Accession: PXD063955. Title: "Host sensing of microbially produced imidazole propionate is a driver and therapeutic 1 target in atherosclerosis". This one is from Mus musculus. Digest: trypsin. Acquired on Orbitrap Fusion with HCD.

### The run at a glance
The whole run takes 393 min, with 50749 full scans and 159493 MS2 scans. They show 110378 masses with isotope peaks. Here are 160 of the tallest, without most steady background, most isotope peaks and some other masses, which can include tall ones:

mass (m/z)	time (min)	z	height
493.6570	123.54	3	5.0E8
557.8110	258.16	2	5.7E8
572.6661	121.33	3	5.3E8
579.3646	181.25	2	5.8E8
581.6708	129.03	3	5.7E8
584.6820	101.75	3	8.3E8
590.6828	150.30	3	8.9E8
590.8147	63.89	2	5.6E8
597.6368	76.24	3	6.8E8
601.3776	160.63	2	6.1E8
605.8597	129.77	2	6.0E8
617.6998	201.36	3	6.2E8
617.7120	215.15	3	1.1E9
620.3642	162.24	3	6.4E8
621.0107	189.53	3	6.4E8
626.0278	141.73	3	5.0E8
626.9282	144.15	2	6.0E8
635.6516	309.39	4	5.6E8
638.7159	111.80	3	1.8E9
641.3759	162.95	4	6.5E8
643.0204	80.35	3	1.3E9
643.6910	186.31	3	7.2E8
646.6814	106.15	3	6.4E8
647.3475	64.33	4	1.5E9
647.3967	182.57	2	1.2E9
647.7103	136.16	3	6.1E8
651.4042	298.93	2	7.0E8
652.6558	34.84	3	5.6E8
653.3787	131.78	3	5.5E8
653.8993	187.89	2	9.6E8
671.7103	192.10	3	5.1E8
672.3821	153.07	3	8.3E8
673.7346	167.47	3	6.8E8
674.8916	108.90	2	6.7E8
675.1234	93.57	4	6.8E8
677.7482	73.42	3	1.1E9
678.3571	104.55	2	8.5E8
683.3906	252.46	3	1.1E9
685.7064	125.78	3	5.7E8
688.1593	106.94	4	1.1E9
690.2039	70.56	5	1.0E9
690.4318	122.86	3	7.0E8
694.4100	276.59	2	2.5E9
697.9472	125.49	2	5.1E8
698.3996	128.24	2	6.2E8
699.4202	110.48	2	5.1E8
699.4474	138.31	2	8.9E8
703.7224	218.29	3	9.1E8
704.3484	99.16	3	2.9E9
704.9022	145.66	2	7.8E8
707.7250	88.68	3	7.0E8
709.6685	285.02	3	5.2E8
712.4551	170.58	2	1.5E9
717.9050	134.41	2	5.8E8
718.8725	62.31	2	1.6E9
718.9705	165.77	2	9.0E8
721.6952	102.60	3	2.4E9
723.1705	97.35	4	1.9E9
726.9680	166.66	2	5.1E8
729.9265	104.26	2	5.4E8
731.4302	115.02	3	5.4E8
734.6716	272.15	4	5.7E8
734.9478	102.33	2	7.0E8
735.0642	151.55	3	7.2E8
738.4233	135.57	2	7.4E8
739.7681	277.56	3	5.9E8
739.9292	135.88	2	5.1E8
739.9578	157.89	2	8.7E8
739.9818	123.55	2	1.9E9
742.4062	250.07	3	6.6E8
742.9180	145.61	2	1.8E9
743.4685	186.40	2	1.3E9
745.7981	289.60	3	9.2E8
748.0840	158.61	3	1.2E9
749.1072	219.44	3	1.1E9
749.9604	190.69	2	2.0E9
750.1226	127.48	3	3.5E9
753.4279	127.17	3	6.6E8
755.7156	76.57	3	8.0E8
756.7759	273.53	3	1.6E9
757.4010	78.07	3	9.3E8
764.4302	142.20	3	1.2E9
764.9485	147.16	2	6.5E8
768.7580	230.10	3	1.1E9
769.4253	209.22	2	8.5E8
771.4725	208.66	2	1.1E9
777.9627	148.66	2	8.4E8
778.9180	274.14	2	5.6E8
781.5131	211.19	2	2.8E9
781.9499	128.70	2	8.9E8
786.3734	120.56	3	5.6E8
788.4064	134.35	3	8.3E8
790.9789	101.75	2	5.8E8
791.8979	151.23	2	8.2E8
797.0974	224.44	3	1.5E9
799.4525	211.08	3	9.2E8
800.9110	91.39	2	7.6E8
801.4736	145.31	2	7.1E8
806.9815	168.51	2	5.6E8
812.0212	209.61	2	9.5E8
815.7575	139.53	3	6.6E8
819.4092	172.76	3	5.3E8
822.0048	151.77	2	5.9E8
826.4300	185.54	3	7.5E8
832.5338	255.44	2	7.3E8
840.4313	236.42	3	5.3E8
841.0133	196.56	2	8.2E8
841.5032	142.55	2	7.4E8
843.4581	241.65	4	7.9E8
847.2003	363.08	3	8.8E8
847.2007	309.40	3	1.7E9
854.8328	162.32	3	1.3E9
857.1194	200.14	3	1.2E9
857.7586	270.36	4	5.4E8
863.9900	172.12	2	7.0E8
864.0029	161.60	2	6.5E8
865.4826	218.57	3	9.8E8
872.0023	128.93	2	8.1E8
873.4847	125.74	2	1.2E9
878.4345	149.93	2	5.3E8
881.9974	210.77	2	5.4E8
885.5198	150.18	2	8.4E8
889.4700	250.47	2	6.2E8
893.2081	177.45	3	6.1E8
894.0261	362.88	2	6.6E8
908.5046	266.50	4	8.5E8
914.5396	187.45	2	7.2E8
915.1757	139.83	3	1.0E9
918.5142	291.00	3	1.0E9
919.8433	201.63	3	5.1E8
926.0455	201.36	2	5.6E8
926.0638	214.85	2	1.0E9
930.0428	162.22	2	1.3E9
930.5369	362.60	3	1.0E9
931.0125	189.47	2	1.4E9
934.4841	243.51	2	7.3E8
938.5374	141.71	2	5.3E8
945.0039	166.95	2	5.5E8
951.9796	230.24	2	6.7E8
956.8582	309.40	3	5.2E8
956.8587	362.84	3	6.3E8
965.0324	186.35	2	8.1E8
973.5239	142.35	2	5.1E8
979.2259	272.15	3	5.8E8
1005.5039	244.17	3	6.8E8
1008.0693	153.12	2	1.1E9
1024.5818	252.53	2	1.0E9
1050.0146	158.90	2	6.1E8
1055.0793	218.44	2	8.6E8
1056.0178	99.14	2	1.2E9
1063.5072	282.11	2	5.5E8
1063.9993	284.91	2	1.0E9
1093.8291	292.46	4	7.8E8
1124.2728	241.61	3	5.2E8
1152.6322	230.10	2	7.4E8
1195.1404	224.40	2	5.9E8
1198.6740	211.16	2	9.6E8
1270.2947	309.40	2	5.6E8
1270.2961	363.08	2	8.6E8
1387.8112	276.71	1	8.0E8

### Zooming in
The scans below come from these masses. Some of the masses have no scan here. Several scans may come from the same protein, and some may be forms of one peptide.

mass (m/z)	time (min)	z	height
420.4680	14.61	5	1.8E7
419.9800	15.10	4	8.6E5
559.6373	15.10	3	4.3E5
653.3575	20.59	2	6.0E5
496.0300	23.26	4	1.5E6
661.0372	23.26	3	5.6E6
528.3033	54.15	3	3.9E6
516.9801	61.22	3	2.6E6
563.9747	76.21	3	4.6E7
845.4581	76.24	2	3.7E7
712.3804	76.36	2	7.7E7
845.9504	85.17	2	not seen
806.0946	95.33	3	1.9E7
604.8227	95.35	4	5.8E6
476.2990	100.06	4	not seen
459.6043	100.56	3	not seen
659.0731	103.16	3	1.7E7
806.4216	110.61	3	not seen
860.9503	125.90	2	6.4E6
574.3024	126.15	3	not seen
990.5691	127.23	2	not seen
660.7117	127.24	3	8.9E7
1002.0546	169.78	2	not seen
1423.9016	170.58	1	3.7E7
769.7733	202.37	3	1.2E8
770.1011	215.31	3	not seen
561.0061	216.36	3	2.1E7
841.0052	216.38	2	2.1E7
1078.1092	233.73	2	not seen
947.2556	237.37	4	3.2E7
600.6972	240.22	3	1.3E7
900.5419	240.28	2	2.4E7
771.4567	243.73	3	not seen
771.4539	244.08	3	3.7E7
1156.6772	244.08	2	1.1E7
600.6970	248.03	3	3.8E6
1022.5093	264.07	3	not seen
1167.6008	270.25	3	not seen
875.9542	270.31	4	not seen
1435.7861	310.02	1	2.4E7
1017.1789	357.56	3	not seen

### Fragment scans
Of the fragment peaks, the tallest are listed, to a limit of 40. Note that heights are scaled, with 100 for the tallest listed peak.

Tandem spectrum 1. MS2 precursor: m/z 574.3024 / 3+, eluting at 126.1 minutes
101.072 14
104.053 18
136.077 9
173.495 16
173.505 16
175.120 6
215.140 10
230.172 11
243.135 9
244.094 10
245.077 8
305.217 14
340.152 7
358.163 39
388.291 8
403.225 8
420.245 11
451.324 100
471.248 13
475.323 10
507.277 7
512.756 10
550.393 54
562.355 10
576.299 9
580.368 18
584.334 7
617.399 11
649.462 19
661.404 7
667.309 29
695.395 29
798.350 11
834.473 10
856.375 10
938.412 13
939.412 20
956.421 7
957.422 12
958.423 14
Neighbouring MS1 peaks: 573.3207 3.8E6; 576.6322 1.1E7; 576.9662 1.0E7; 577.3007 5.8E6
First choice: LEDLLQDAQDEK(tmtpro) [near certain, 99%]
Source protein: Plectin (Plec, Q9QXS1)
Marked peaks:
- imm Q, 101.07
- a2, 215.14
- b2, 243.14
- tag ion, 305.22
- b3-H2O, 340.15
- b3, 358.16
- y4-H2O 2+, 403.23
- y1, 451.32
- b4, 471.25
- y2-H2O, 562.36
- y2, 580.37
- b5, 584.33
- y3, 695.40

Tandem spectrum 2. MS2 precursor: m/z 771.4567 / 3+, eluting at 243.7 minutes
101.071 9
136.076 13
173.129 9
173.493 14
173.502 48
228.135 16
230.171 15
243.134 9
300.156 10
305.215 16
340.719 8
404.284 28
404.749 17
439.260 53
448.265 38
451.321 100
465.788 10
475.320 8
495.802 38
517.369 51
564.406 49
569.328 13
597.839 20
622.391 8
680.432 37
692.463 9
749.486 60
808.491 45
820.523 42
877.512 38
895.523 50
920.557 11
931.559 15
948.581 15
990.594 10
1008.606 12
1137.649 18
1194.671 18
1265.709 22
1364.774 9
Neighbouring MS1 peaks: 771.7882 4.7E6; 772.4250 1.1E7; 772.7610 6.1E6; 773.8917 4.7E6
First choice: (tmtpro)-VIYQSLEGAVQAGQLK(tmtpro) [near certain, 99%]
Source protein: Plectin (Plec, Q9QXS1)
Marked peaks:
- imm Q, 101.07
- imm Y, 136.08
- internal-VQ, 228.14
- internal-LE, 243.13
- internal-LEG, 300.16
- tag ion, 305.22
- b1, 404.28
- y1, 451.32
- b2, 517.37
- y2, 564.41
- b3, 680.43
- y3, 692.46
- y4, 749.49
- b4, 808.49
- y5, 820.52
- b5-H2O, 877.51
- b5, 895.52
- y6-NH3, 931.56
- y6, 948.58
- b6-H2O, 990.59
- b6, 1008.61
- b7, 1137.65
- b8, 1194.67
- b9, 1265.71
- b10, 1364.77

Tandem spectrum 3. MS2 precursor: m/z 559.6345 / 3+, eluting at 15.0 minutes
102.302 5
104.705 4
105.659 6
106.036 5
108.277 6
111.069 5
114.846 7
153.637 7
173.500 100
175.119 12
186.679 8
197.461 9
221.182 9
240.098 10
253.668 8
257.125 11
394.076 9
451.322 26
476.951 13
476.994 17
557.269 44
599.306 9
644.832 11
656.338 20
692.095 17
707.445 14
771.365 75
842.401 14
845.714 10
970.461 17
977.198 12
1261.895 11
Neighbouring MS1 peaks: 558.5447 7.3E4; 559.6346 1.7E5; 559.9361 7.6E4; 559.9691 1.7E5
First choice: REEAAVDAQQQK(tmtpro) [near certain, 99%]
Source protein: Plectin (Plec, Q9QXS1)
Marked peaks:
- y1, 451.32
- b5, 557.27
- b6, 656.34
- y3, 707.45
- b7, 771.37
- b8, 842.40
- b9, 970.46

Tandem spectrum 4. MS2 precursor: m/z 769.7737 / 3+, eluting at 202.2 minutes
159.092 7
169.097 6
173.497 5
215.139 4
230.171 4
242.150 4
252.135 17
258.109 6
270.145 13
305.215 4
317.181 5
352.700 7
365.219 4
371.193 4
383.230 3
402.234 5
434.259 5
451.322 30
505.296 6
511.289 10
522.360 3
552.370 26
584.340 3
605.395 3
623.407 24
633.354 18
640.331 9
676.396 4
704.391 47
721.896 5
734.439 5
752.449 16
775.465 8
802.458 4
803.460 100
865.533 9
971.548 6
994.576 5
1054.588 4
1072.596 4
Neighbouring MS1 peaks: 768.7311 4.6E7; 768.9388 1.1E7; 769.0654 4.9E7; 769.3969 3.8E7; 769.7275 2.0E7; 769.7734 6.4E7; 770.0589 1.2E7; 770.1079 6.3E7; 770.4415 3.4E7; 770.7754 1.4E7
First choice: (tmtpro)-EAQAVPATLQELEATK(tmtpro) [near certain, 99%]
Source protein: Plectin (Plec, Q9QXS1)
Marked peaks:
- internal-PA, 169.10
- internal-TL, 215.14
- internal-LQ, 242.15
- internal-PAT-H2O, 252.14
- internal-QE, 258.11
- internal-PAT, 270.15
- tag ion, 305.22
- internal-LQE, 371.19
- internal-PATL, 383.23
- b1, 434.26
- y1, 451.32
- b2, 505.30
- internal-PATLQ, 511.29
- y2, 552.37
- y3-H2O, 605.40
- y3, 623.41
- b3, 633.35
- internal-PATLQE, 640.33
- a4, 676.40
- b4, 704.39
- y4-H2O, 734.44
- y4, 752.45
- a5, 775.47
- b5, 803.46
- y5, 865.53
- b7, 971.55
- y6, 994.58
- b8-H2O, 1054.59
- b8, 1072.60

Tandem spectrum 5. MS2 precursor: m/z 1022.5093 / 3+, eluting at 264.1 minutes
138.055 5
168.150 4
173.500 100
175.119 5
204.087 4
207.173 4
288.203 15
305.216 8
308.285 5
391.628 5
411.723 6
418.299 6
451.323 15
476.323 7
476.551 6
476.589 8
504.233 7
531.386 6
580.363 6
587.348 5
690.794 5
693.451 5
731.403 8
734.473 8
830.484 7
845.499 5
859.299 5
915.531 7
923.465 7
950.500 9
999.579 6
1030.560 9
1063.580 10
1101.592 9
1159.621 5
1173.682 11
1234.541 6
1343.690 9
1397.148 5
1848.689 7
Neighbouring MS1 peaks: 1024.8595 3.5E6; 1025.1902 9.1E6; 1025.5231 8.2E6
First choice: (tmtpro)-LQM(ox)EAGLC(cam)EEQLNQADALLQSDIR [very likely, 90%]
Source protein: Plectin (Plec, Q9QXS1)
Marked peaks:
- y1, 175.12
- y2, 288.20
- tag ion, 305.22
- b1, 418.30
- y6, 731.40
- y8, 915.53
- b6, 950.50
- b7-CH4SO, 999.58
- y9, 1030.56
- b7, 1063.58
- y10, 1101.59
- y12, 1343.69

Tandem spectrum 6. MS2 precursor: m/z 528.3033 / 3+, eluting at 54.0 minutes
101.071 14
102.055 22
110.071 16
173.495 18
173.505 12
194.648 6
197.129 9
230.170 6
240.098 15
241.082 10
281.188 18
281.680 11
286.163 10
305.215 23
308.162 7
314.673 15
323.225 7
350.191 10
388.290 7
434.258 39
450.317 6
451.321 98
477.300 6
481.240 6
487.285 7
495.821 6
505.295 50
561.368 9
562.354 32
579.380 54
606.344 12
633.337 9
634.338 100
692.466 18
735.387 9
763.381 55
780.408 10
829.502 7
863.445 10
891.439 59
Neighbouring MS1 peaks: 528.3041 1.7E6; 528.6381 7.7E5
First choice: (tmtpro)-EAEEQLQK(tmtpro) [near certain, 99%]
Source protein: Plectin (Plec, Q9QXS1)
Marked peaks:
- imm Q, 101.07
- imm E, 102.06
- y2-NH3 2+, 281.68
- tag ion, 305.22
- b1, 434.26
- y1, 451.32
- a2, 477.30
- b2-H2O, 487.29
- b2, 505.30
- y2-H2O, 561.37
- y2-NH3, 562.35
- y2, 579.38
- a3, 606.34
- b3, 634.34
- y3, 692.47
- a4, 735.39
- b4, 763.38
- a5, 863.45
- b5, 891.44

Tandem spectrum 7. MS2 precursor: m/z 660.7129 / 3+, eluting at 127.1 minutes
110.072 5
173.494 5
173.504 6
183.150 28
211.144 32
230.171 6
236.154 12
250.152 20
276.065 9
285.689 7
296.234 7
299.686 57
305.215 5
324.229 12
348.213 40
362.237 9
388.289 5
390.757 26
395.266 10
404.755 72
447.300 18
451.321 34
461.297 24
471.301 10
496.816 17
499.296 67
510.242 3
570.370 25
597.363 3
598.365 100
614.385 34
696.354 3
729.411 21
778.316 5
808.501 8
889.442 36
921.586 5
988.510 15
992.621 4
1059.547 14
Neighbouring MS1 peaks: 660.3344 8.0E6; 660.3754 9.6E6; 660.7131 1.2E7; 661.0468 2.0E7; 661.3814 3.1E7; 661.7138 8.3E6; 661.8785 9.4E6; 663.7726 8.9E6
First choice: (tmtpro)-GHVPLIAVC(cam)DYK(tmtpro) [near certain, 99%]
Source protein: Plectin (Plec, Q9QXS1)
Marked peaks:
- imm H, 110.07
- internal-PL-CO, 183.15
- internal-PL, 211.14
- b2 2+, 250.15
- internal-C(cam)D, 276.07
- b3 2+, 299.69
- tag ion, 305.22
- internal-PLI, 324.23
- b4 2+, 348.21
- b1, 362.24
- internal-PLIA, 395.27
- b5 2+, 404.76
- y1, 451.32
- b6 2+, 461.30
- a2, 471.30
- b7 2+, 496.82
- b2, 499.30
- a3, 570.37
- y2-NH3, 597.36
- b3, 598.37
- y2, 614.39
- y3, 729.41
- b5, 808.50
- y4, 889.44
- b6, 921.59
- y5, 988.51
- b7, 992.62
- y6, 1059.55

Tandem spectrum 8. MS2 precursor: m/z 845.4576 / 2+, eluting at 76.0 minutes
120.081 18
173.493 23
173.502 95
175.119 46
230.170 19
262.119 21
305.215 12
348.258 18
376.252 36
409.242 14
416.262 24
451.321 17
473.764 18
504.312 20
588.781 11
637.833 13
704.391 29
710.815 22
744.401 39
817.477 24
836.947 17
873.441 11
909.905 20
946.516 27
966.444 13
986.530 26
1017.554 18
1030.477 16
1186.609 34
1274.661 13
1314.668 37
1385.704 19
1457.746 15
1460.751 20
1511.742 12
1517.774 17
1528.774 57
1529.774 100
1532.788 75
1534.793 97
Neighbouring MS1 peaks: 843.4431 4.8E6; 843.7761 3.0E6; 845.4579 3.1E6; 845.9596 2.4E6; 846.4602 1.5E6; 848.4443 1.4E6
First choice: (tmtpro)-AQAELEAQELQR [near certain, 99%]
Source protein: Plectin (Plec, Q9QXS1)
Marked peaks:
- y1, 175.12
- tag ion, 305.22
- a1, 348.26
- b1, 376.25
- y3, 416.26
- b2, 504.31
- b4, 704.39
- y6, 744.40
- b5, 817.48
- prec-NH3 2+, 836.95
- y7, 873.44
- b6, 946.52
- y8, 986.53
- b7, 1017.55
- y10, 1186.61
- b9, 1274.66
- y11, 1314.67

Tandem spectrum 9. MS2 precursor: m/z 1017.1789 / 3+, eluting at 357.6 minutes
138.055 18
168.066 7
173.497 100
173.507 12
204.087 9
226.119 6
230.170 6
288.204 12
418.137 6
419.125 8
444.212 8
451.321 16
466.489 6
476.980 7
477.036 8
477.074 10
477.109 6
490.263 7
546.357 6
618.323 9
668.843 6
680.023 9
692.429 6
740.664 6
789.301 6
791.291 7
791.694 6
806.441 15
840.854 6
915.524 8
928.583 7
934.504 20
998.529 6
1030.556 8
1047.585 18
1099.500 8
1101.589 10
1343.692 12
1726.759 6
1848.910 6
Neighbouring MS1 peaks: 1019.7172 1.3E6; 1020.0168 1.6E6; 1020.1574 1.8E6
Compared with scan 5, the neutral mass is about 15.99 Da lighter. Recurring here: scan 5's y2, y8, y9, y10 and y12. Moved by the same mass: that scan's b6 to 934.50, b7 to 1047.59.
First choice: (tmtpro)-LQMEAGLC(cam)EEQLNQADALLQSDIR [very likely, 90%]
Source protein: Plectin (Plec, Q9QXS1)
Marked peaks:
- y2, 288.20
- internal-C(cam)EE, 419.13
- internal-LQSD, 444.21
- y4, 490.26
- b2, 546.36
- y5, 618.32
- b4, 806.44
- y8, 915.52
- b6, 934.50
- y9, 1030.56
- b7, 1047.59
- y10, 1101.59
- y12, 1343.69

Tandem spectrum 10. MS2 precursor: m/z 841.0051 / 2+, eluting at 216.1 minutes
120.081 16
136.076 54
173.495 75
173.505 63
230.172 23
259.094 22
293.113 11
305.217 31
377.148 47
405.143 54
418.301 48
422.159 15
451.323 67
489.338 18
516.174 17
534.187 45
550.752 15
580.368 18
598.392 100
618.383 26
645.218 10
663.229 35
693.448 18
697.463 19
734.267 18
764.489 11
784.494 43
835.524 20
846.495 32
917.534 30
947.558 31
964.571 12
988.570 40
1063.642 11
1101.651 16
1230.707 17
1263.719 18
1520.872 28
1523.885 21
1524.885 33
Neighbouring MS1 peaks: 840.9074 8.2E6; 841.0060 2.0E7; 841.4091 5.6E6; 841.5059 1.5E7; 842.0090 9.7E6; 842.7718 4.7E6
First choice: (tmtpro)-LAEVEAALEK(tmtpro) [near certain, 99%]
Source protein: Plectin (Plec, Q9QXS1)
Marked peaks:
- tag ion, 305.22
- b1, 418.30
- y1, 451.32
- b2, 489.34
- y2, 580.37
- b3, 618.38
- y3, 693.45
- y4, 764.49
- y5, 835.52
- b5, 846.50
- b6, 917.53
- y6, 964.57
- b7, 988.57
- y7, 1063.64
- b8, 1101.65
- b9, 1230.71
- y9, 1263.72

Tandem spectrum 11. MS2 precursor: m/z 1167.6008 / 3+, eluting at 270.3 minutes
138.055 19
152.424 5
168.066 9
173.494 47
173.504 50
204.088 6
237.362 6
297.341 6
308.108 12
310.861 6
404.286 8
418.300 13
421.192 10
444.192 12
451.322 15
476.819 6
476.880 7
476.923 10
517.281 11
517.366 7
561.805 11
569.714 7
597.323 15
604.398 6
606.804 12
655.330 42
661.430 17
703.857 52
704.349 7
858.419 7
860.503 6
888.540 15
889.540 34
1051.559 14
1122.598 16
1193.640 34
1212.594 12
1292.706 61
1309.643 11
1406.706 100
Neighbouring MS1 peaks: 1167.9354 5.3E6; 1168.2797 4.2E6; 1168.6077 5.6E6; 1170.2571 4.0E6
First choice: (tmtpro)-VLSGSSSEAAVPSVC(cam)FLVPPPNQEAQEAVAR [very likely, 90%]
Source protein: Plectin (Plec, Q9QXS1)
Marked peaks:
- internal-C(cam)F, 308.11
- b1, 404.29
- internal-C(cam)FL, 421.19
- internal-PSVC(cam), 444.19
- b2, 517.37
- b3, 604.40
- y11 2+, 606.80
- y12 2+, 655.33
- b4, 661.43
- y13 2+, 703.86
- internal-PSVC(cam)FL, 704.35
- b8, 1051.56
- b9, 1122.60
- b10, 1193.64
- y11, 1212.59
- b11, 1292.71
- y12, 1309.64
- y13, 1406.71

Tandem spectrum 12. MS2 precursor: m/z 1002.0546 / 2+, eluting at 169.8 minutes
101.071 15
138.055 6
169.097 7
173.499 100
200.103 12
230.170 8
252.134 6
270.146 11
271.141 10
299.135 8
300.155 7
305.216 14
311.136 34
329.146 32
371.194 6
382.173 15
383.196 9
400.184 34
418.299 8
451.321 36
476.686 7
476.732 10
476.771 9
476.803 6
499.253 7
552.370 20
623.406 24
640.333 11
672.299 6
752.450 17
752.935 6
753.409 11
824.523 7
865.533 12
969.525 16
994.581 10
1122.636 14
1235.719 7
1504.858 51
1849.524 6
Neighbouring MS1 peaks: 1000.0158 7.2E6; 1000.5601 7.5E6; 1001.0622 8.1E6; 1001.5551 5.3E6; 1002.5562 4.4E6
Against scan 4, the neutral mass is about 304.20 Da lighter. Shared peaks include scan 4's y1, y2, y3, y4, y5 and y6. Shifted by that mass: that scan's b3 to 329.15, b4 to 400.18, b5 to 499.25.
First choice: EAQAVPATLQELEATK(tmtpro) [near certain, 99%]
Source protein: Plectin (Plec, Q9QXS1)
Marked peaks:
- imm Q, 101.07
- internal-PA, 169.10
- internal-AQ, 200.10
- internal-PAT-H2O, 252.13
- internal-PAT, 270.15
- internal-AQA, 271.14
- tag ion, 305.22
- b3-H2O, 311.14
- b3, 329.15
- internal-LQE, 371.19
- b4-H2O, 382.17
- b4, 400.18
- y1, 451.32
- b5, 499.25
- y2, 552.37
- y3, 623.41
- internal-PATLQE, 640.33
- y4, 752.45
- y11 2+, 752.94
- y5, 865.53
- y6, 994.58
- y7, 1122.64
- y8, 1235.72
- y11, 1504.86

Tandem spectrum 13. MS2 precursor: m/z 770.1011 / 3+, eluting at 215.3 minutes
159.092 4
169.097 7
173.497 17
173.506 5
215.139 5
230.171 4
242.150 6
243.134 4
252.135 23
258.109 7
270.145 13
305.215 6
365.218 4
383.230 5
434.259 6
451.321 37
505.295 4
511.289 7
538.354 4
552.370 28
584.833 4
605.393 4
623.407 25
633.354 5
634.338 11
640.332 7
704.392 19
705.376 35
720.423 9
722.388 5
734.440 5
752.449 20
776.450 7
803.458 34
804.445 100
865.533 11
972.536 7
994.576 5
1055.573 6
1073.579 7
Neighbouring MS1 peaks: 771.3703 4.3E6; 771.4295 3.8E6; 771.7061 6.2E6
Against scan 4, this peptide measures about 0.98 Da heavier. Recurring here: that scan's b1, b2, y1, y2, y3, y4, y5 and y6. Shifted by that mass: scan 4's b3 to 634.34, b4 to 705.38, b5 to 804.45, b7 to 972.54, b8 to 1073.58.
First choice: (tmtpro)-EAQ(deam)AVPATLQELEATK(tmtpro) [very likely, 95%]
Source protein: Plectin (Plec, Q9QXS1)
Marked peaks:
- internal-PA, 169.10
- internal-TL, 215.14
- internal-LQ, 242.15
- internal-EL, 243.13
- internal-PAT-H2O, 252.14
- internal-QE, 258.11
- internal-PAT, 270.15
- tag ion, 305.22
- internal-PATL, 383.23
- b1, 434.26
- y1, 451.32
- b2, 505.30
- internal-PATLQ, 511.29
- y2, 552.37
- y3-H2O, 605.39
- y3, 623.41
- b3, 634.34
- internal-PATLQE, 640.33
- b4, 705.38
- y4-H2O, 734.44
- y4, 752.45
- a5, 776.45
- b5, 804.45
- y5, 865.53
- b7, 972.54
- y6, 994.58
- b8-H2O, 1055.57
- b8, 1073.58

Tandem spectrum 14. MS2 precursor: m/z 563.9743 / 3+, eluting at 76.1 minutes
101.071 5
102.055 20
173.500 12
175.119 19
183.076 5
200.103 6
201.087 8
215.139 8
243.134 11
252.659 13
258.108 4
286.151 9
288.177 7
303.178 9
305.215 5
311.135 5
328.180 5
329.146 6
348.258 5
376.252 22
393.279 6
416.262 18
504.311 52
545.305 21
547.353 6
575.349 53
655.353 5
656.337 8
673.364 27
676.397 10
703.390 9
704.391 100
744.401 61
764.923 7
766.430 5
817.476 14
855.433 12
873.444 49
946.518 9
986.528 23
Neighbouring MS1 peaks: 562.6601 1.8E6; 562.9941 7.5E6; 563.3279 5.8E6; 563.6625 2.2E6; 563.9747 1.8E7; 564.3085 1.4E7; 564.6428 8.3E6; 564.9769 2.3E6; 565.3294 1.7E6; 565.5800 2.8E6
Same neutral mass as scan 8, in a different charge state and at about the same time. Recurring here: that scan's b4, b5, b6, y1, y3, y6, y7 and y8.
First choice: (tmtpro)-AQAELEAQELQR [near certain, 99%]
Source protein: Plectin (Plec, Q9QXS1)
Marked peaks:
- imm Q, 101.07
- imm E, 102.06
- y1, 175.12
- internal-AE-H2O, 183.08
- internal-QA, 200.10
- internal-AE, 201.09
- internal-EL-CO, 215.14
- internal-EL, 243.13
- internal-QE, 258.11
- y2-NH3, 286.15
- y2, 303.18
- tag ion, 305.22
- internal-QAE-H2O, 311.14
- y5-H2O 2+, 328.18
- internal-QAE, 329.15
- a1, 348.26
- b1, 376.25
- y3, 416.26
- b2, 504.31
- y4, 545.31
- a3, 547.35
- b3, 575.35
- y5-H2O, 655.35
- y5-NH3, 656.34
- y5, 673.36
- a4, 676.40
- b4, 704.39
- y6, 744.40
- b5, 817.48
- y7-H2O, 855.43
- y7, 873.44
- b6, 946.52
- y8, 986.53

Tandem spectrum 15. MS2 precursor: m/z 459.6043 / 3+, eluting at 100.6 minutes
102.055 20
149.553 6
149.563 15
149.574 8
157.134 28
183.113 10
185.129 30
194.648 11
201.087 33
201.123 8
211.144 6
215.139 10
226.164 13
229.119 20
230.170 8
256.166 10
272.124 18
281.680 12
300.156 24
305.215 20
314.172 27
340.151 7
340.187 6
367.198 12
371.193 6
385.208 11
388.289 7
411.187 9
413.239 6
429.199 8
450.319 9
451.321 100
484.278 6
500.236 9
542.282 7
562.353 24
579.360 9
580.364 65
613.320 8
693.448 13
Compared with scan 10, the neutral mass is about 304.20 Da lighter. Shared peaks include that scan's y1, y2 and y3. Shifted by that mass: that scan's b2 to 185.13, b3 to 314.17, b5 to 542.28, b6 to 613.32.
First choice: LAEVEAALEK(tmtpro) [near certain, 99%]
Source protein: Plectin (Plec, Q9QXS1)
Marked peaks:
- imm E, 102.06
- a2, 157.13
- b2, 185.13
- internal-AE, 201.09
- internal-EV-CO, 201.12
- y1 2+, 226.16
- internal-EV, 229.12
- internal-AAL, 256.17
- internal-EAA, 272.12
- y2-H2O 2+, 281.68
- internal-AEV, 300.16
- tag ion, 305.22
- b3, 314.17
- internal-VEAA, 371.19
- internal-EAAL, 385.21
- b4, 413.24
- internal-AEVE, 429.20
- y1, 451.32
- b5, 542.28
- y2-H2O, 562.35
- y2, 580.36
- b6, 613.32
- y3, 693.45

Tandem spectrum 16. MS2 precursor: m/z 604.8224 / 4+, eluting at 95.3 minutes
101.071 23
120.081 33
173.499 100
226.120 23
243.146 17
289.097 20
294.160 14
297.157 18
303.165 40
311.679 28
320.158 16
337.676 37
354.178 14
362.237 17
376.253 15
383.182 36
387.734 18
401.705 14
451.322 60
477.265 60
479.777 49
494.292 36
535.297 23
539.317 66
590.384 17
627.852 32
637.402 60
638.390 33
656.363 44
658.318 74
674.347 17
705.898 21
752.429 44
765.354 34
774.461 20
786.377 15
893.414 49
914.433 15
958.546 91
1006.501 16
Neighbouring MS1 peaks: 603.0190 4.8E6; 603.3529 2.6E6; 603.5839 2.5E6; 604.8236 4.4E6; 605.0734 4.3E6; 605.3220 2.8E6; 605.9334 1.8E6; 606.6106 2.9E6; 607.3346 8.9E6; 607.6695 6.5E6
First choice: (tmtpro)-GDQC(cam)QLVGPAQPSHWK(tmtpro) [near certain, 99%]
Source protein: Plectin (Plec, Q9QXS1)
Marked peaks:
- imm Q, 101.07
- internal-QP, 226.12
- internal-QC(cam), 289.10
- internal-PAQ, 297.16
- internal-GPAQ, 354.18
- b1, 362.24
- y3 2+, 387.73
- y1, 451.32
- b2, 477.27
- y5 2+, 479.78
- y6-NH3 2+, 535.30
- y8 2+, 627.85
- y2, 637.40
- y9 2+, 656.36
- y10 2+, 705.90
- b4, 765.35
- y3, 774.46
- b5, 893.41
- y5, 958.55
- b6, 1006.50

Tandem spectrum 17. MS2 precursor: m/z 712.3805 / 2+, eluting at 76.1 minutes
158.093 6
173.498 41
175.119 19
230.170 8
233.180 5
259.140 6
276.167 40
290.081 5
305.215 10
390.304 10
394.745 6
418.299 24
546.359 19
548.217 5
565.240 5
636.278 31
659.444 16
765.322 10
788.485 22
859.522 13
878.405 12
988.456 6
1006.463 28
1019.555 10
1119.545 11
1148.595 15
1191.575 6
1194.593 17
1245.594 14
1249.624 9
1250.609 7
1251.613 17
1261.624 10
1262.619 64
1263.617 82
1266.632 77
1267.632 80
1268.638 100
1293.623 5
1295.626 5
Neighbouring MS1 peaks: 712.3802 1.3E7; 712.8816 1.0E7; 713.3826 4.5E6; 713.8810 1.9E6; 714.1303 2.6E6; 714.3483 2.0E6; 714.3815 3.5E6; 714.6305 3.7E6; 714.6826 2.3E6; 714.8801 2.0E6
First choice: (tmtpro)-LQLEAC(cam)ETR [near certain, 99%]
Source protein: Plectin (Plec, Q9QXS1)
Marked peaks:
- y1-NH3, 158.09
- y1, 175.12
- y2-NH3, 259.14
- y2, 276.17
- tag ion, 305.22
- a1, 390.30
- b1, 418.30
- b2, 546.36
- y4-NH3, 548.22
- y4, 565.24
- y5, 636.28
- b3, 659.44
- y6, 765.32
- b4, 788.49
- b5, 859.52
- y7, 878.41
- y8-H2O, 988.46
- y8, 1006.46
- b6, 1019.56
- b7, 1148.60

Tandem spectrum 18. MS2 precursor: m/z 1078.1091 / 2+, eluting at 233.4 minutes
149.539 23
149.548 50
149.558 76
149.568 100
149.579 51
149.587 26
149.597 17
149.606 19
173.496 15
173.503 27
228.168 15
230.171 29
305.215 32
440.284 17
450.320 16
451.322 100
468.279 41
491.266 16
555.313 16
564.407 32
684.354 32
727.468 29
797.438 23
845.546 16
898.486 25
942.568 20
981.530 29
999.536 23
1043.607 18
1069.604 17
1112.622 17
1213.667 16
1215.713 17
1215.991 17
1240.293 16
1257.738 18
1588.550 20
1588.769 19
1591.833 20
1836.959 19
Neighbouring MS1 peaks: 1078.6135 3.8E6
First choice: (tmtpro)-YSELTTLTSQYIK(tmtpro) [near certain, 99%]
Source protein: Plectin (Plec, Q9QXS1)
Marked peaks:
- tag ion, 305.22
- a1, 440.28
- y1, 451.32
- b1, 468.28
- b2, 555.31
- y2, 564.41
- b3, 684.35
- y3, 727.47
- b4, 797.44
- b5, 898.49
- y5, 942.57
- b6-H2O, 981.53
- b6, 999.54
- y6, 1043.61
- prec-NH3 2+, 1069.60
- b7, 1112.62
- b8, 1213.67
- y8, 1257.74
- b11, 1591.83

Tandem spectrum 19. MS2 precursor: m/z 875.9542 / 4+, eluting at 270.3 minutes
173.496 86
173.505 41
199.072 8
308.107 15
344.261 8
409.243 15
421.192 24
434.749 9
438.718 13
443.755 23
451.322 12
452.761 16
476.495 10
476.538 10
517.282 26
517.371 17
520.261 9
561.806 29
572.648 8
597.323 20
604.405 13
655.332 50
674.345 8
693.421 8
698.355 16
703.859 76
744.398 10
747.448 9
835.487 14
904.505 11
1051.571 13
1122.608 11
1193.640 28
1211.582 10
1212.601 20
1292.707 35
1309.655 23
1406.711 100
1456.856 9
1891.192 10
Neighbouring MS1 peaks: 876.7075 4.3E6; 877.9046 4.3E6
The same neutral mass as scan 11, at another charge and at about the same time. The peaks in common include scan 11's b9, b10, b11, y11, y12, y12 2+, y13 and y13 2+.
First choice: (tmtpro)-VLSGSSSEAAVPSVC(cam)FLVPPPNQEAQEAVAR [very likely, 90%]
Source protein: Plectin (Plec, Q9QXS1)
Marked peaks:
- internal-C(cam)F, 308.11
- internal-C(cam)FL, 421.19
- b2, 517.37
- internal-VC(cam)FL, 520.26
- b3, 604.41
- y12 2+, 655.33
- y13 2+, 703.86
- y7, 744.40
- b6, 835.49
- b7-H2O, 904.51
- b8, 1051.57
- b9, 1122.61
- b10, 1193.64
- y11, 1212.60
- b11, 1292.71
- y12, 1309.66
- y13, 1406.71

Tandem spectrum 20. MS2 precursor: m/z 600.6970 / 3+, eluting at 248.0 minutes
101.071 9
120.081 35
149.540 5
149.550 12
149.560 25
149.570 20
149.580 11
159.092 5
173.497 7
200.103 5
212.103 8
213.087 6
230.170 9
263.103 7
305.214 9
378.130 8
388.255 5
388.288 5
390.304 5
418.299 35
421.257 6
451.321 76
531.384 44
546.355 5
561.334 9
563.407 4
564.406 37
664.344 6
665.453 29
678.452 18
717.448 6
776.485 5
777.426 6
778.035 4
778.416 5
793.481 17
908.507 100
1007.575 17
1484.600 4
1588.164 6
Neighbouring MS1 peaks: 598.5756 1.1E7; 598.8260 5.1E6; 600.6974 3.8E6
First choice: (tmtpro)-LLFN(deam)DVQTLK(tmtpro) [near certain, 99%]
Source protein: Plectin (Plec, Q9QXS1)
Marked peaks:
- imm Q, 101.07
- imm F, 120.08
- internal-FN(deam), 263.10
- tag ion, 305.21
- internal-FN(deam)D, 378.13
- y4-H2O 2+, 388.26
- a1, 390.30
- b1, 418.30
- y1, 451.32
- b2, 531.38
- y2, 564.41
- y3, 665.45
- b3, 678.45
- y4-NH3, 776.49
- b4, 793.48
- b5, 908.51
- b6, 1007.58

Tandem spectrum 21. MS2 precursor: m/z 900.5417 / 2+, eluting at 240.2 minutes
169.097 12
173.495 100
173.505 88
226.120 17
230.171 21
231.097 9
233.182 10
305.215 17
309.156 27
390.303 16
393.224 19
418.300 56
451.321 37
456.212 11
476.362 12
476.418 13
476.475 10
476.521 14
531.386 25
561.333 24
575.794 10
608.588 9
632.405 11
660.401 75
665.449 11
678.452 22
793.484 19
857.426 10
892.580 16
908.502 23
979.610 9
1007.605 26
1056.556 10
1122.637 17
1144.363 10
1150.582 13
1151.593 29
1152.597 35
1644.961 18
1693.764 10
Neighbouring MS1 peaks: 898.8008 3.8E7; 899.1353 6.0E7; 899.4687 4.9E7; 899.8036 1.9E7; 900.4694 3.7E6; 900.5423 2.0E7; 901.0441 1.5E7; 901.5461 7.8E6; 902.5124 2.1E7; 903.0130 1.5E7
Same neutral mass as scan 20, at another charge, but 8 min earlier. Recurring here: scan 20's b1, b2, b3, b4, b5, y1 and y3.
First choice: (tmtpro)-LLFN(deam)DVQTLK(tmtpro) [near certain, 99%]
Source protein: Plectin (Plec, Q9QXS1)
Marked peaks:
- tag ion, 305.22
- a1, 390.30
- b1, 418.30
- y1, 451.32
- b2, 531.39
- y3, 665.45
- b3, 678.45
- b4, 793.48
- y5, 892.58
- b5, 908.50
- y6, 1007.61
- y7, 1122.64

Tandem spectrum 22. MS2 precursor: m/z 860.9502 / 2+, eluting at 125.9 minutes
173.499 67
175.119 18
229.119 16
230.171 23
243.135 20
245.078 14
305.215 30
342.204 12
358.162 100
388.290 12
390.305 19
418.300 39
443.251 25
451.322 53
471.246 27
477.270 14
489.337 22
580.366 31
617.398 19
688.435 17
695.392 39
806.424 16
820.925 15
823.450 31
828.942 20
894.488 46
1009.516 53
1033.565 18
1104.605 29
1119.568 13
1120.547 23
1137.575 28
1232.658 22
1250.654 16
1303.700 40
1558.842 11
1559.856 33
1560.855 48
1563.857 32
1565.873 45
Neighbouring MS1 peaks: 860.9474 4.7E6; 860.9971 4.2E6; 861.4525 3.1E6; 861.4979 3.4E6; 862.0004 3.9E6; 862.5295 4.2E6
Same neutral mass as scan 1, at another charge and at about the same time. Recurring here: that scan's b2, b3, b4, y1, y2 and y3.
First choice: LEDLLQDAQDEK(tmtpro) [near certain, 99%]
Source protein: Plectin (Plec, Q9QXS1)
Marked peaks:
- internal-DL, 229.12
- b2, 243.14
- internal-ED, 245.08
- tag ion, 305.22
- internal-DLL, 342.20
- b3, 358.16
- a4, 443.25
- y1, 451.32
- b4, 471.25
- y2, 580.37
- y3, 695.39
- y4-NH3, 806.42
- y4, 823.45
- y5, 894.49
- y6, 1009.52
- y7-H2O, 1119.57
- y7-NH3, 1120.55
- y7, 1137.58
- y8-H2O, 1232.66
- y8, 1250.65

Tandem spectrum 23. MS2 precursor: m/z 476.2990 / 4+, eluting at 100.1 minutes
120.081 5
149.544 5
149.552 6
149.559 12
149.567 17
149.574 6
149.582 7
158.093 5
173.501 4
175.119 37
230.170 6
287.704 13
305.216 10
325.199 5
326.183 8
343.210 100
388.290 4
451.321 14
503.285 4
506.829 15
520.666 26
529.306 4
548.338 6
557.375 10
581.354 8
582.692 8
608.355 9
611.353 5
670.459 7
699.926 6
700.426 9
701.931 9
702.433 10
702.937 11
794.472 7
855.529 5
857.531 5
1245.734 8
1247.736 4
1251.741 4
First choice: (tmtpro)-LRLPLDK(tmtpro)DPAR [near certain, 99%]
Source protein: Plectin (Plec, Q9QXS1)
Marked peaks:
- y1-NH3, 158.09
- y1, 175.12
- b2 2+, 287.70
- tag ion, 305.22
- y3-H2O, 325.20
- y3-NH3, 326.18
- y3, 343.21
- y6 2+, 503.29
- b6 2+, 506.83
- b8 3+, 520.67
- internal-DK(tmtpro), 548.34
- b2-NH3, 557.38
- y8 2+, 608.36
- b3-NH3, 670.46
- b10-H2O 2+, 855.53

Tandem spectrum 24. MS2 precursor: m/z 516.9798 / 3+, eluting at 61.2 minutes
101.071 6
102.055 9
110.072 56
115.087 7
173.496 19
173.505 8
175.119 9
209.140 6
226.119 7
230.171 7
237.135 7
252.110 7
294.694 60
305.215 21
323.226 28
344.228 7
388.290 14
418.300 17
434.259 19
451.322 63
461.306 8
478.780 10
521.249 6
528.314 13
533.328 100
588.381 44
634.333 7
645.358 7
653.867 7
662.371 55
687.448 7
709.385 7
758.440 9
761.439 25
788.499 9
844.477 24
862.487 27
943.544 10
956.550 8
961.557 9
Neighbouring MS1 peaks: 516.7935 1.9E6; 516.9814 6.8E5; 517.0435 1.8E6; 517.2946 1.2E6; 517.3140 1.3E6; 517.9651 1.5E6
First choice: (tmtpro)-Q(deam)VEVTVHK(tmtpro) [near certain, 99%]
Source protein: Plectin (Plec, Q9QXS1)
Marked peaks:
- imm E, 102.06
- imm H, 110.07
- internal-VH-CO, 209.14
- internal-VH, 237.14
- y2 2+, 294.69
- tag ion, 305.22
- y3 2+, 344.23
- b1, 434.26
- y1, 451.32
- b2, 533.33
- y2, 588.38
- b3, 662.37
- y3, 687.45
- b4, 761.44
- y4, 788.50
- b5-H2O, 844.48
- b5, 862.49
- b6-H2O, 943.54
- b6, 961.56

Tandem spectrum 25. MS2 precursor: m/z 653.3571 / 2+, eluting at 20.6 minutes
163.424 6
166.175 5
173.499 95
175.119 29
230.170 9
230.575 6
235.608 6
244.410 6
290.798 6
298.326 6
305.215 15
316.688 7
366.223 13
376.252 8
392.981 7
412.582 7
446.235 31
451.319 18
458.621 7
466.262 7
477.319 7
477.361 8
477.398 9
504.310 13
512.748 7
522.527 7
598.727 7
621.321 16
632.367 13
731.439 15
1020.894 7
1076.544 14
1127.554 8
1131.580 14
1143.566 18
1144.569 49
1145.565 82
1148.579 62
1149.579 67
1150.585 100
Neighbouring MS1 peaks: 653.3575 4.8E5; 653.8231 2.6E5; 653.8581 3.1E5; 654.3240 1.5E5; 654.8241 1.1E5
First choice: (tmtpro)-AQQVEAAER [very likely, 90%]
Source protein: Plectin (Plec, Q9QXS1)
Marked peaks:
- y1, 175.12
- tag ion, 305.22
- b1, 376.25
- y4, 446.24
- b2, 504.31
- b3, 632.37
- b4, 731.44

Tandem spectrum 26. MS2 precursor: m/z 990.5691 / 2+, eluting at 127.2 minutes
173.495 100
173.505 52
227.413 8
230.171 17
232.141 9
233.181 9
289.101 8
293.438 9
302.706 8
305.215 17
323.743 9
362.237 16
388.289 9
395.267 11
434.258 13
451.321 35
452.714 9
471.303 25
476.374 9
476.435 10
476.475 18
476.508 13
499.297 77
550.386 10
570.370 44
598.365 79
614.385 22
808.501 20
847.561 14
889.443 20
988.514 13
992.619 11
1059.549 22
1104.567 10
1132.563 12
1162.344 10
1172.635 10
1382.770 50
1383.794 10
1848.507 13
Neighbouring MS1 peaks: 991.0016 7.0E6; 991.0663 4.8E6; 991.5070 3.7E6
Same neutral mass as scan 7, at another charge and at about the same time. Recurring here: that scan's b3, b5, b7, y1, y2, y4, y5 and y6.
First choice: (tmtpro)-GHVPLIAVC(cam)DYK(tmtpro) [near certain, 99%]
Source protein: Plectin (Plec, Q9QXS1)
Marked peaks:
- tag ion, 305.22
- b1, 362.24
- internal-PLIA, 395.27
- y1, 451.32
- a2, 471.30
- b2, 499.30
- a3, 570.37
- b3, 598.37
- y2, 614.39
- b5, 808.50
- y4, 889.44
- y5, 988.51
- b7, 992.62
- y6, 1059.55
- y7, 1172.64
- y9, 1382.77

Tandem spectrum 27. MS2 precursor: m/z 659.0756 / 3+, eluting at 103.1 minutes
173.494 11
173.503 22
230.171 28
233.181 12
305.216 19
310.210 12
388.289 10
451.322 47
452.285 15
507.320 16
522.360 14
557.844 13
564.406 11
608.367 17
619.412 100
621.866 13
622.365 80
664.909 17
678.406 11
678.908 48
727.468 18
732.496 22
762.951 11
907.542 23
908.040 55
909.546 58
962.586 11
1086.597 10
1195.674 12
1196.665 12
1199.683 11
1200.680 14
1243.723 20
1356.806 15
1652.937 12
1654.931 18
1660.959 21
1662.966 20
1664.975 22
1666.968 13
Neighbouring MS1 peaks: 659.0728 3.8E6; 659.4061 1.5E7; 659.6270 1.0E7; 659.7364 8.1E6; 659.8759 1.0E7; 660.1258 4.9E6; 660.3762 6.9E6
First choice: (tmtpro)-FK(tmtpro)ETELPAK(tmtpro) [near certain, 99%]
Source protein: Plectin (Plec, Q9QXS1)
Marked peaks:
- tag ion, 305.22
- y3 2+, 310.21
- y1, 451.32
- b1, 452.29
- b3 2+, 507.32
- y2, 522.36
- b4 2+, 557.84
- y3, 619.41
- b5 2+, 622.37
- b6 2+, 678.91
- y4, 732.50
- b8 2+, 762.95
- y6, 962.59
- b5, 1243.72
- b6, 1356.81

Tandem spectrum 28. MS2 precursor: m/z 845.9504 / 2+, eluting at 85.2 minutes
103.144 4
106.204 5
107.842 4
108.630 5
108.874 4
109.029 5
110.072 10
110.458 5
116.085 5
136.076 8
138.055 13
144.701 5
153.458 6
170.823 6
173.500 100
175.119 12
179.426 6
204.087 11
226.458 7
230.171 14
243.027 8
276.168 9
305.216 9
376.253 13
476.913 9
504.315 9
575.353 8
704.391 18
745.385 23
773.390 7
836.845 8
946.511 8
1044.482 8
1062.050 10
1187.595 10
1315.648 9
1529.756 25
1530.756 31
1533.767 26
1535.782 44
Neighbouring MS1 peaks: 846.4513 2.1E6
Against scan 14, this peptide measures about 0.99 Da heavier. Shared peaks include scan 14's b1, b2, b3, b4, b6 and y1. Shifted by that mass: that scan's y6 to 745.39.
First choice: (tmtpro)-AQAELEAQELQ(deam)R [toss-up, 55%]; or (tmtpro)-AQAELEAQ(deam)ELQR [toss-up, 45%]
Localization is not certain.
Source protein: Plectin (Plec, Q9QXS1)
Marked peaks (first sequence):
- y1, 175.12
- tag ion, 305.22
- b1, 376.25
- b2, 504.32
- b3, 575.35
- b4, 704.39
- y6, 745.39
- b6, 946.51
- y10, 1187.60
- y11, 1315.65

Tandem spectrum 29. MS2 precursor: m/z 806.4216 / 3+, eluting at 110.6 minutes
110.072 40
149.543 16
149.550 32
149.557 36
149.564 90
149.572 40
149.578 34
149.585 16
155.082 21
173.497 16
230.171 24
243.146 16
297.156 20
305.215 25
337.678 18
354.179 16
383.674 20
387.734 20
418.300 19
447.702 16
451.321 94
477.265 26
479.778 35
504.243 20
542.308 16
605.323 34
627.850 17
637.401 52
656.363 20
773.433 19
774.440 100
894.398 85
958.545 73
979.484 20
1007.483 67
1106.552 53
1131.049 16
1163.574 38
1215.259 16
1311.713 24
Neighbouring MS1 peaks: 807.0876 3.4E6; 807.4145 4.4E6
Compared with scan 16, the neutral mass is about 0.98 Da heavier. Shared peaks include that scan's b2, y1, y2, y3 2+, y5, y5 2+, y8 2+ and y9 2+. Shifted by that mass: scan 16's b5 to 894.40, b6 to 1007.48.
First choice: (tmtpro)-GDQC(cam)Q(deam)LVGPAQPSHWK(tmtpro) [very likely, 95%]
Source protein: Plectin (Plec, Q9QXS1)
Marked peaks:
- imm H, 110.07
- internal-GP, 155.08
- internal-PAQ, 297.16
- tag ion, 305.22
- internal-GPAQ, 354.18
- y3 2+, 387.73
- y1, 451.32
- b2, 477.27
- y5 2+, 479.78
- b3, 605.32
- y8 2+, 627.85
- y2, 637.40
- y9 2+, 656.36
- b5, 894.40
- y5, 958.55
- a6, 979.48
- b6, 1007.48
- b7, 1106.55
- b8, 1163.57
- y9, 1311.71

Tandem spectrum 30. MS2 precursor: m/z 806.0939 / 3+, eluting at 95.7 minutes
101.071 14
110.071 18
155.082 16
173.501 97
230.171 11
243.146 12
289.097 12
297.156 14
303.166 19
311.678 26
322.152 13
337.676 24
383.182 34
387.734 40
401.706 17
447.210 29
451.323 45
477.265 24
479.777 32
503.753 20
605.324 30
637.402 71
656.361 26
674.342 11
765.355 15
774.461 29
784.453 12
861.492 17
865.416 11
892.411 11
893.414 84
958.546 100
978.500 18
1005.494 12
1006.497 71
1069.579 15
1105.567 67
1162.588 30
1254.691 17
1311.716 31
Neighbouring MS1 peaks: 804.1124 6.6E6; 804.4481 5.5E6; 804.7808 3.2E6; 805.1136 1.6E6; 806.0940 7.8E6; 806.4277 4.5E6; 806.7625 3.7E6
The same neutral mass as scan 16, in a different charge state and at about the same time. The peaks in common include scan 16's b6, y1, y2, y3, y3 2+, y5, y5 2+ and y9 2+.
First choice: (tmtpro)-GDQC(cam)QLVGPAQPSHWK(tmtpro) [near certain, 99%]
Source protein: Plectin (Plec, Q9QXS1)
Marked peaks:
- imm Q, 101.07
- imm H, 110.07
- internal-GP, 155.08
- internal-QC(cam), 289.10
- internal-PAQ, 297.16
- internal-PSH, 322.15
- y3 2+, 387.73
- y1, 451.32
- b2, 477.27
- y5 2+, 479.78
- b3, 605.32
- y2, 637.40
- y9 2+, 656.36
- b4, 765.36
- y3, 774.46
- y4, 861.49
- a5, 865.42
- b5, 893.41
- y5, 958.55
- a6, 978.50
- b6, 1006.50
- y6-NH3, 1069.58
- b7, 1105.57
- b8, 1162.59
- y8, 1254.69
- y9, 1311.72

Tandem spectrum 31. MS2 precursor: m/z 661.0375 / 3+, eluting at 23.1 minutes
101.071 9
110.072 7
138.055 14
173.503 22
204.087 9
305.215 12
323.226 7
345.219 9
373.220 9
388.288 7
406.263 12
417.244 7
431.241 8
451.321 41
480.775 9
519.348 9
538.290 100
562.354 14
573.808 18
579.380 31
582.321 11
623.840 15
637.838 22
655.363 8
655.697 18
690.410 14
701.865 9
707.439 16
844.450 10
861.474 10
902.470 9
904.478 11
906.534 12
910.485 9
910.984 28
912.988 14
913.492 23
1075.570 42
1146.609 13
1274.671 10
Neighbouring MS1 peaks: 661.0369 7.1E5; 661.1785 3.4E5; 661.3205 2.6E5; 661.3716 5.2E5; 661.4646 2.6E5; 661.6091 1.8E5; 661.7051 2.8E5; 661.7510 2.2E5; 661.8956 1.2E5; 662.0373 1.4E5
Compared with scan 3, the neutral mass is about 304.21 Da heavier. Recurring here: that scan's y1 and y3. Shifted by that mass: that scan's b5 to 861.47, b7 to 1075.57, b8 to 1146.61, b9 to 1274.67.
First choice: (tmtpro)-REEAAVDAQQQK(tmtpro) [near certain, 99%]
Source protein: Plectin (Plec, Q9QXS1)
Marked peaks:
- imm Q, 101.07
- tag ion, 305.22
- b5 2+, 431.24
- y1, 451.32
- b6 2+, 480.78
- b7 2+, 538.29
- b8 2+, 573.81
- y2, 579.38
- b9 2+, 637.84
- prec-NH3 3+, 655.36
- prec-NH3 3+ 13C, 655.70
- y3-NH3, 690.41
- b10 2+, 701.87
- y3, 707.44
- b5-NH3, 844.45
- b5, 861.47
- y5, 906.53
- b7, 1075.57
- b8, 1146.61
- b9, 1274.67

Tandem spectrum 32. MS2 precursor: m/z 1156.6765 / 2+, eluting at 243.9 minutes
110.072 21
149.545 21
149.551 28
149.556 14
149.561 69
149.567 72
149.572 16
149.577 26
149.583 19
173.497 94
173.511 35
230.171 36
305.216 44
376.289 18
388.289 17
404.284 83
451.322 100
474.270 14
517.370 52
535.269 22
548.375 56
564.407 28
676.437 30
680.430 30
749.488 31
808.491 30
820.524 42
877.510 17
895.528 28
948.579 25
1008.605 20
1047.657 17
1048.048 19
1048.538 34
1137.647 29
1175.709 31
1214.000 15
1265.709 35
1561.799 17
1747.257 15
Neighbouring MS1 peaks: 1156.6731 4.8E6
Same neutral mass as scan 2, in a different charge state and at about the same time. Shared peaks include scan 2's b6, b7, b9, y1, y2, y4, y5 and y6.
First choice: (tmtpro)-VIYQSLEGAVQAGQLK(tmtpro) [near certain, 99%]
Source protein: Plectin (Plec, Q9QXS1)
Marked peaks:
- tag ion, 305.22
- a1, 376.29
- b1, 404.28
- y1, 451.32
- b2, 517.37
- y2, 564.41
- b3, 680.43
- y4, 749.49
- b4, 808.49
- y5, 820.52
- b5-H2O, 877.51
- b5, 895.53
- y6, 948.58
- b6, 1008.61
- y7, 1047.66
- b7, 1137.65
- y9, 1175.71
- b9, 1265.71

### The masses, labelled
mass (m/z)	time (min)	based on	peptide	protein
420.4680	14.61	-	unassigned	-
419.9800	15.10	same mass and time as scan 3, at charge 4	REEAAVDAQQQK(tmtpro)	Plec
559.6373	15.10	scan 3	REEAAVDAQQQK(tmtpro)	Plec
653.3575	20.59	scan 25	(tmtpro)-AQQVEAAER	Plec
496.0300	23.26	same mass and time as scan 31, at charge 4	(tmtpro)-REEAAVDAQQQK(tmtpro)	Plec
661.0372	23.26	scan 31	(tmtpro)-REEAAVDAQQQK(tmtpro)	Plec
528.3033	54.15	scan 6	(tmtpro)-EAEEQLQK(tmtpro)	Plec
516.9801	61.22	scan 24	(tmtpro)-Q(deam)VEVTVHK(tmtpro)	Plec
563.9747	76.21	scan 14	(tmtpro)-AQAELEAQELQR	Plec
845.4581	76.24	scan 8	(tmtpro)-AQAELEAQELQR	Plec
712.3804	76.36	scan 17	(tmtpro)-LQLEAC(cam)ETR	Plec
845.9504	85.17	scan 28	(tmtpro)-AQAELEAQELQ(deam)R (site uncertain)	Plec
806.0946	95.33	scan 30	(tmtpro)-GDQC(cam)QLVGPAQPSHWK(tmtpro)	Plec
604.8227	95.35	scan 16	(tmtpro)-GDQC(cam)QLVGPAQPSHWK(tmtpro)	Plec
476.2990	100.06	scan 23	(tmtpro)-LRLPLDK(tmtpro)DPAR	Plec
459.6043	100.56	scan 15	LAEVEAALEK(tmtpro)	Plec
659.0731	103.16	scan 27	(tmtpro)-FK(tmtpro)ETELPAK(tmtpro)	Plec
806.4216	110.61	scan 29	(tmtpro)-GDQC(cam)Q(deam)LVGPAQPSHWK(tmtpro)	Plec
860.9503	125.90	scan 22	LEDLLQDAQDEK(tmtpro)	Plec
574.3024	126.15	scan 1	LEDLLQDAQDEK(tmtpro)	Plec
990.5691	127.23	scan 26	(tmtpro)-GHVPLIAVC(cam)DYK(tmtpro)	Plec
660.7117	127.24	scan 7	(tmtpro)-GHVPLIAVC(cam)DYK(tmtpro)	Plec
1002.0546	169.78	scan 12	EAQAVPATLQELEATK(tmtpro)	Plec
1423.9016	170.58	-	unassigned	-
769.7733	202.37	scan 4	(tmtpro)-EAQAVPATLQELEATK(tmtpro)	Plec
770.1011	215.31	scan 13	(tmtpro)-EAQ(deam)AVPATLQELEATK(tmtpro)	Plec
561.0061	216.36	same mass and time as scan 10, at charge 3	(tmtpro)-LAEVEAALEK(tmtpro)	Plec
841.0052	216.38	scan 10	(tmtpro)-LAEVEAALEK(tmtpro)	Plec
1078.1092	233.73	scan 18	(tmtpro)-YSELTTLTSQYIK(tmtpro)	Plec
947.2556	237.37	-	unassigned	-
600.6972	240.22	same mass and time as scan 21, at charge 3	(tmtpro)-LLFN(deam)DVQTLK(tmtpro)	Plec
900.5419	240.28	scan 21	(tmtpro)-LLFN(deam)DVQTLK(tmtpro)	Plec
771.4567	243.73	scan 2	(tmtpro)-VIYQSLEGAVQAGQLK(tmtpro)	Plec
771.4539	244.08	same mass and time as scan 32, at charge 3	(tmtpro)-VIYQSLEGAVQAGQLK(tmtpro)	Plec
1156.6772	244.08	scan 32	(tmtpro)-VIYQSLEGAVQAGQLK(tmtpro)	Plec
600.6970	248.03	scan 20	(tmtpro)-LLFN(deam)DVQTLK(tmtpro)	Plec
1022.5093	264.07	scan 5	(tmtpro)-LQM(ox)EAGLC(cam)EEQLNQADALLQSDIR	Plec
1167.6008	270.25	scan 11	(tmtpro)-VLSGSSSEAAVPSVC(cam)FLVPPPNQEAQEAVAR	Plec
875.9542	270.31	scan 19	(tmtpro)-VLSGSSSEAAVPSVC(cam)FLVPPPNQEAQEAVAR	Plec
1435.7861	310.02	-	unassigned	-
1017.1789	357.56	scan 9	(tmtpro)-LQMEAGLC(cam)EEQLNQADALLQSDIR	Plec

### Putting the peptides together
- Scans 1, 2, 3, 4, 5, 6, 7, 8, 9, 10, 11, 12, 13, 14, 15, 16, 17, 18, 19, 20, 21, 22, 23, 24, 25, 26, 27, 28, 29, 30, 31 and 32: 18 peptides of Plectin (Plec, Q9QXS1). These scans cover residues 472-480, 489-504, 549-572, 599-608, 878-885, 905-916, 950-1016, 1139-1147, 1152-1162, 1259-1274, 1468-1480, 1507-1516, 1529-1540, 1549-1560 and 1582-1590 of its 4691 residues.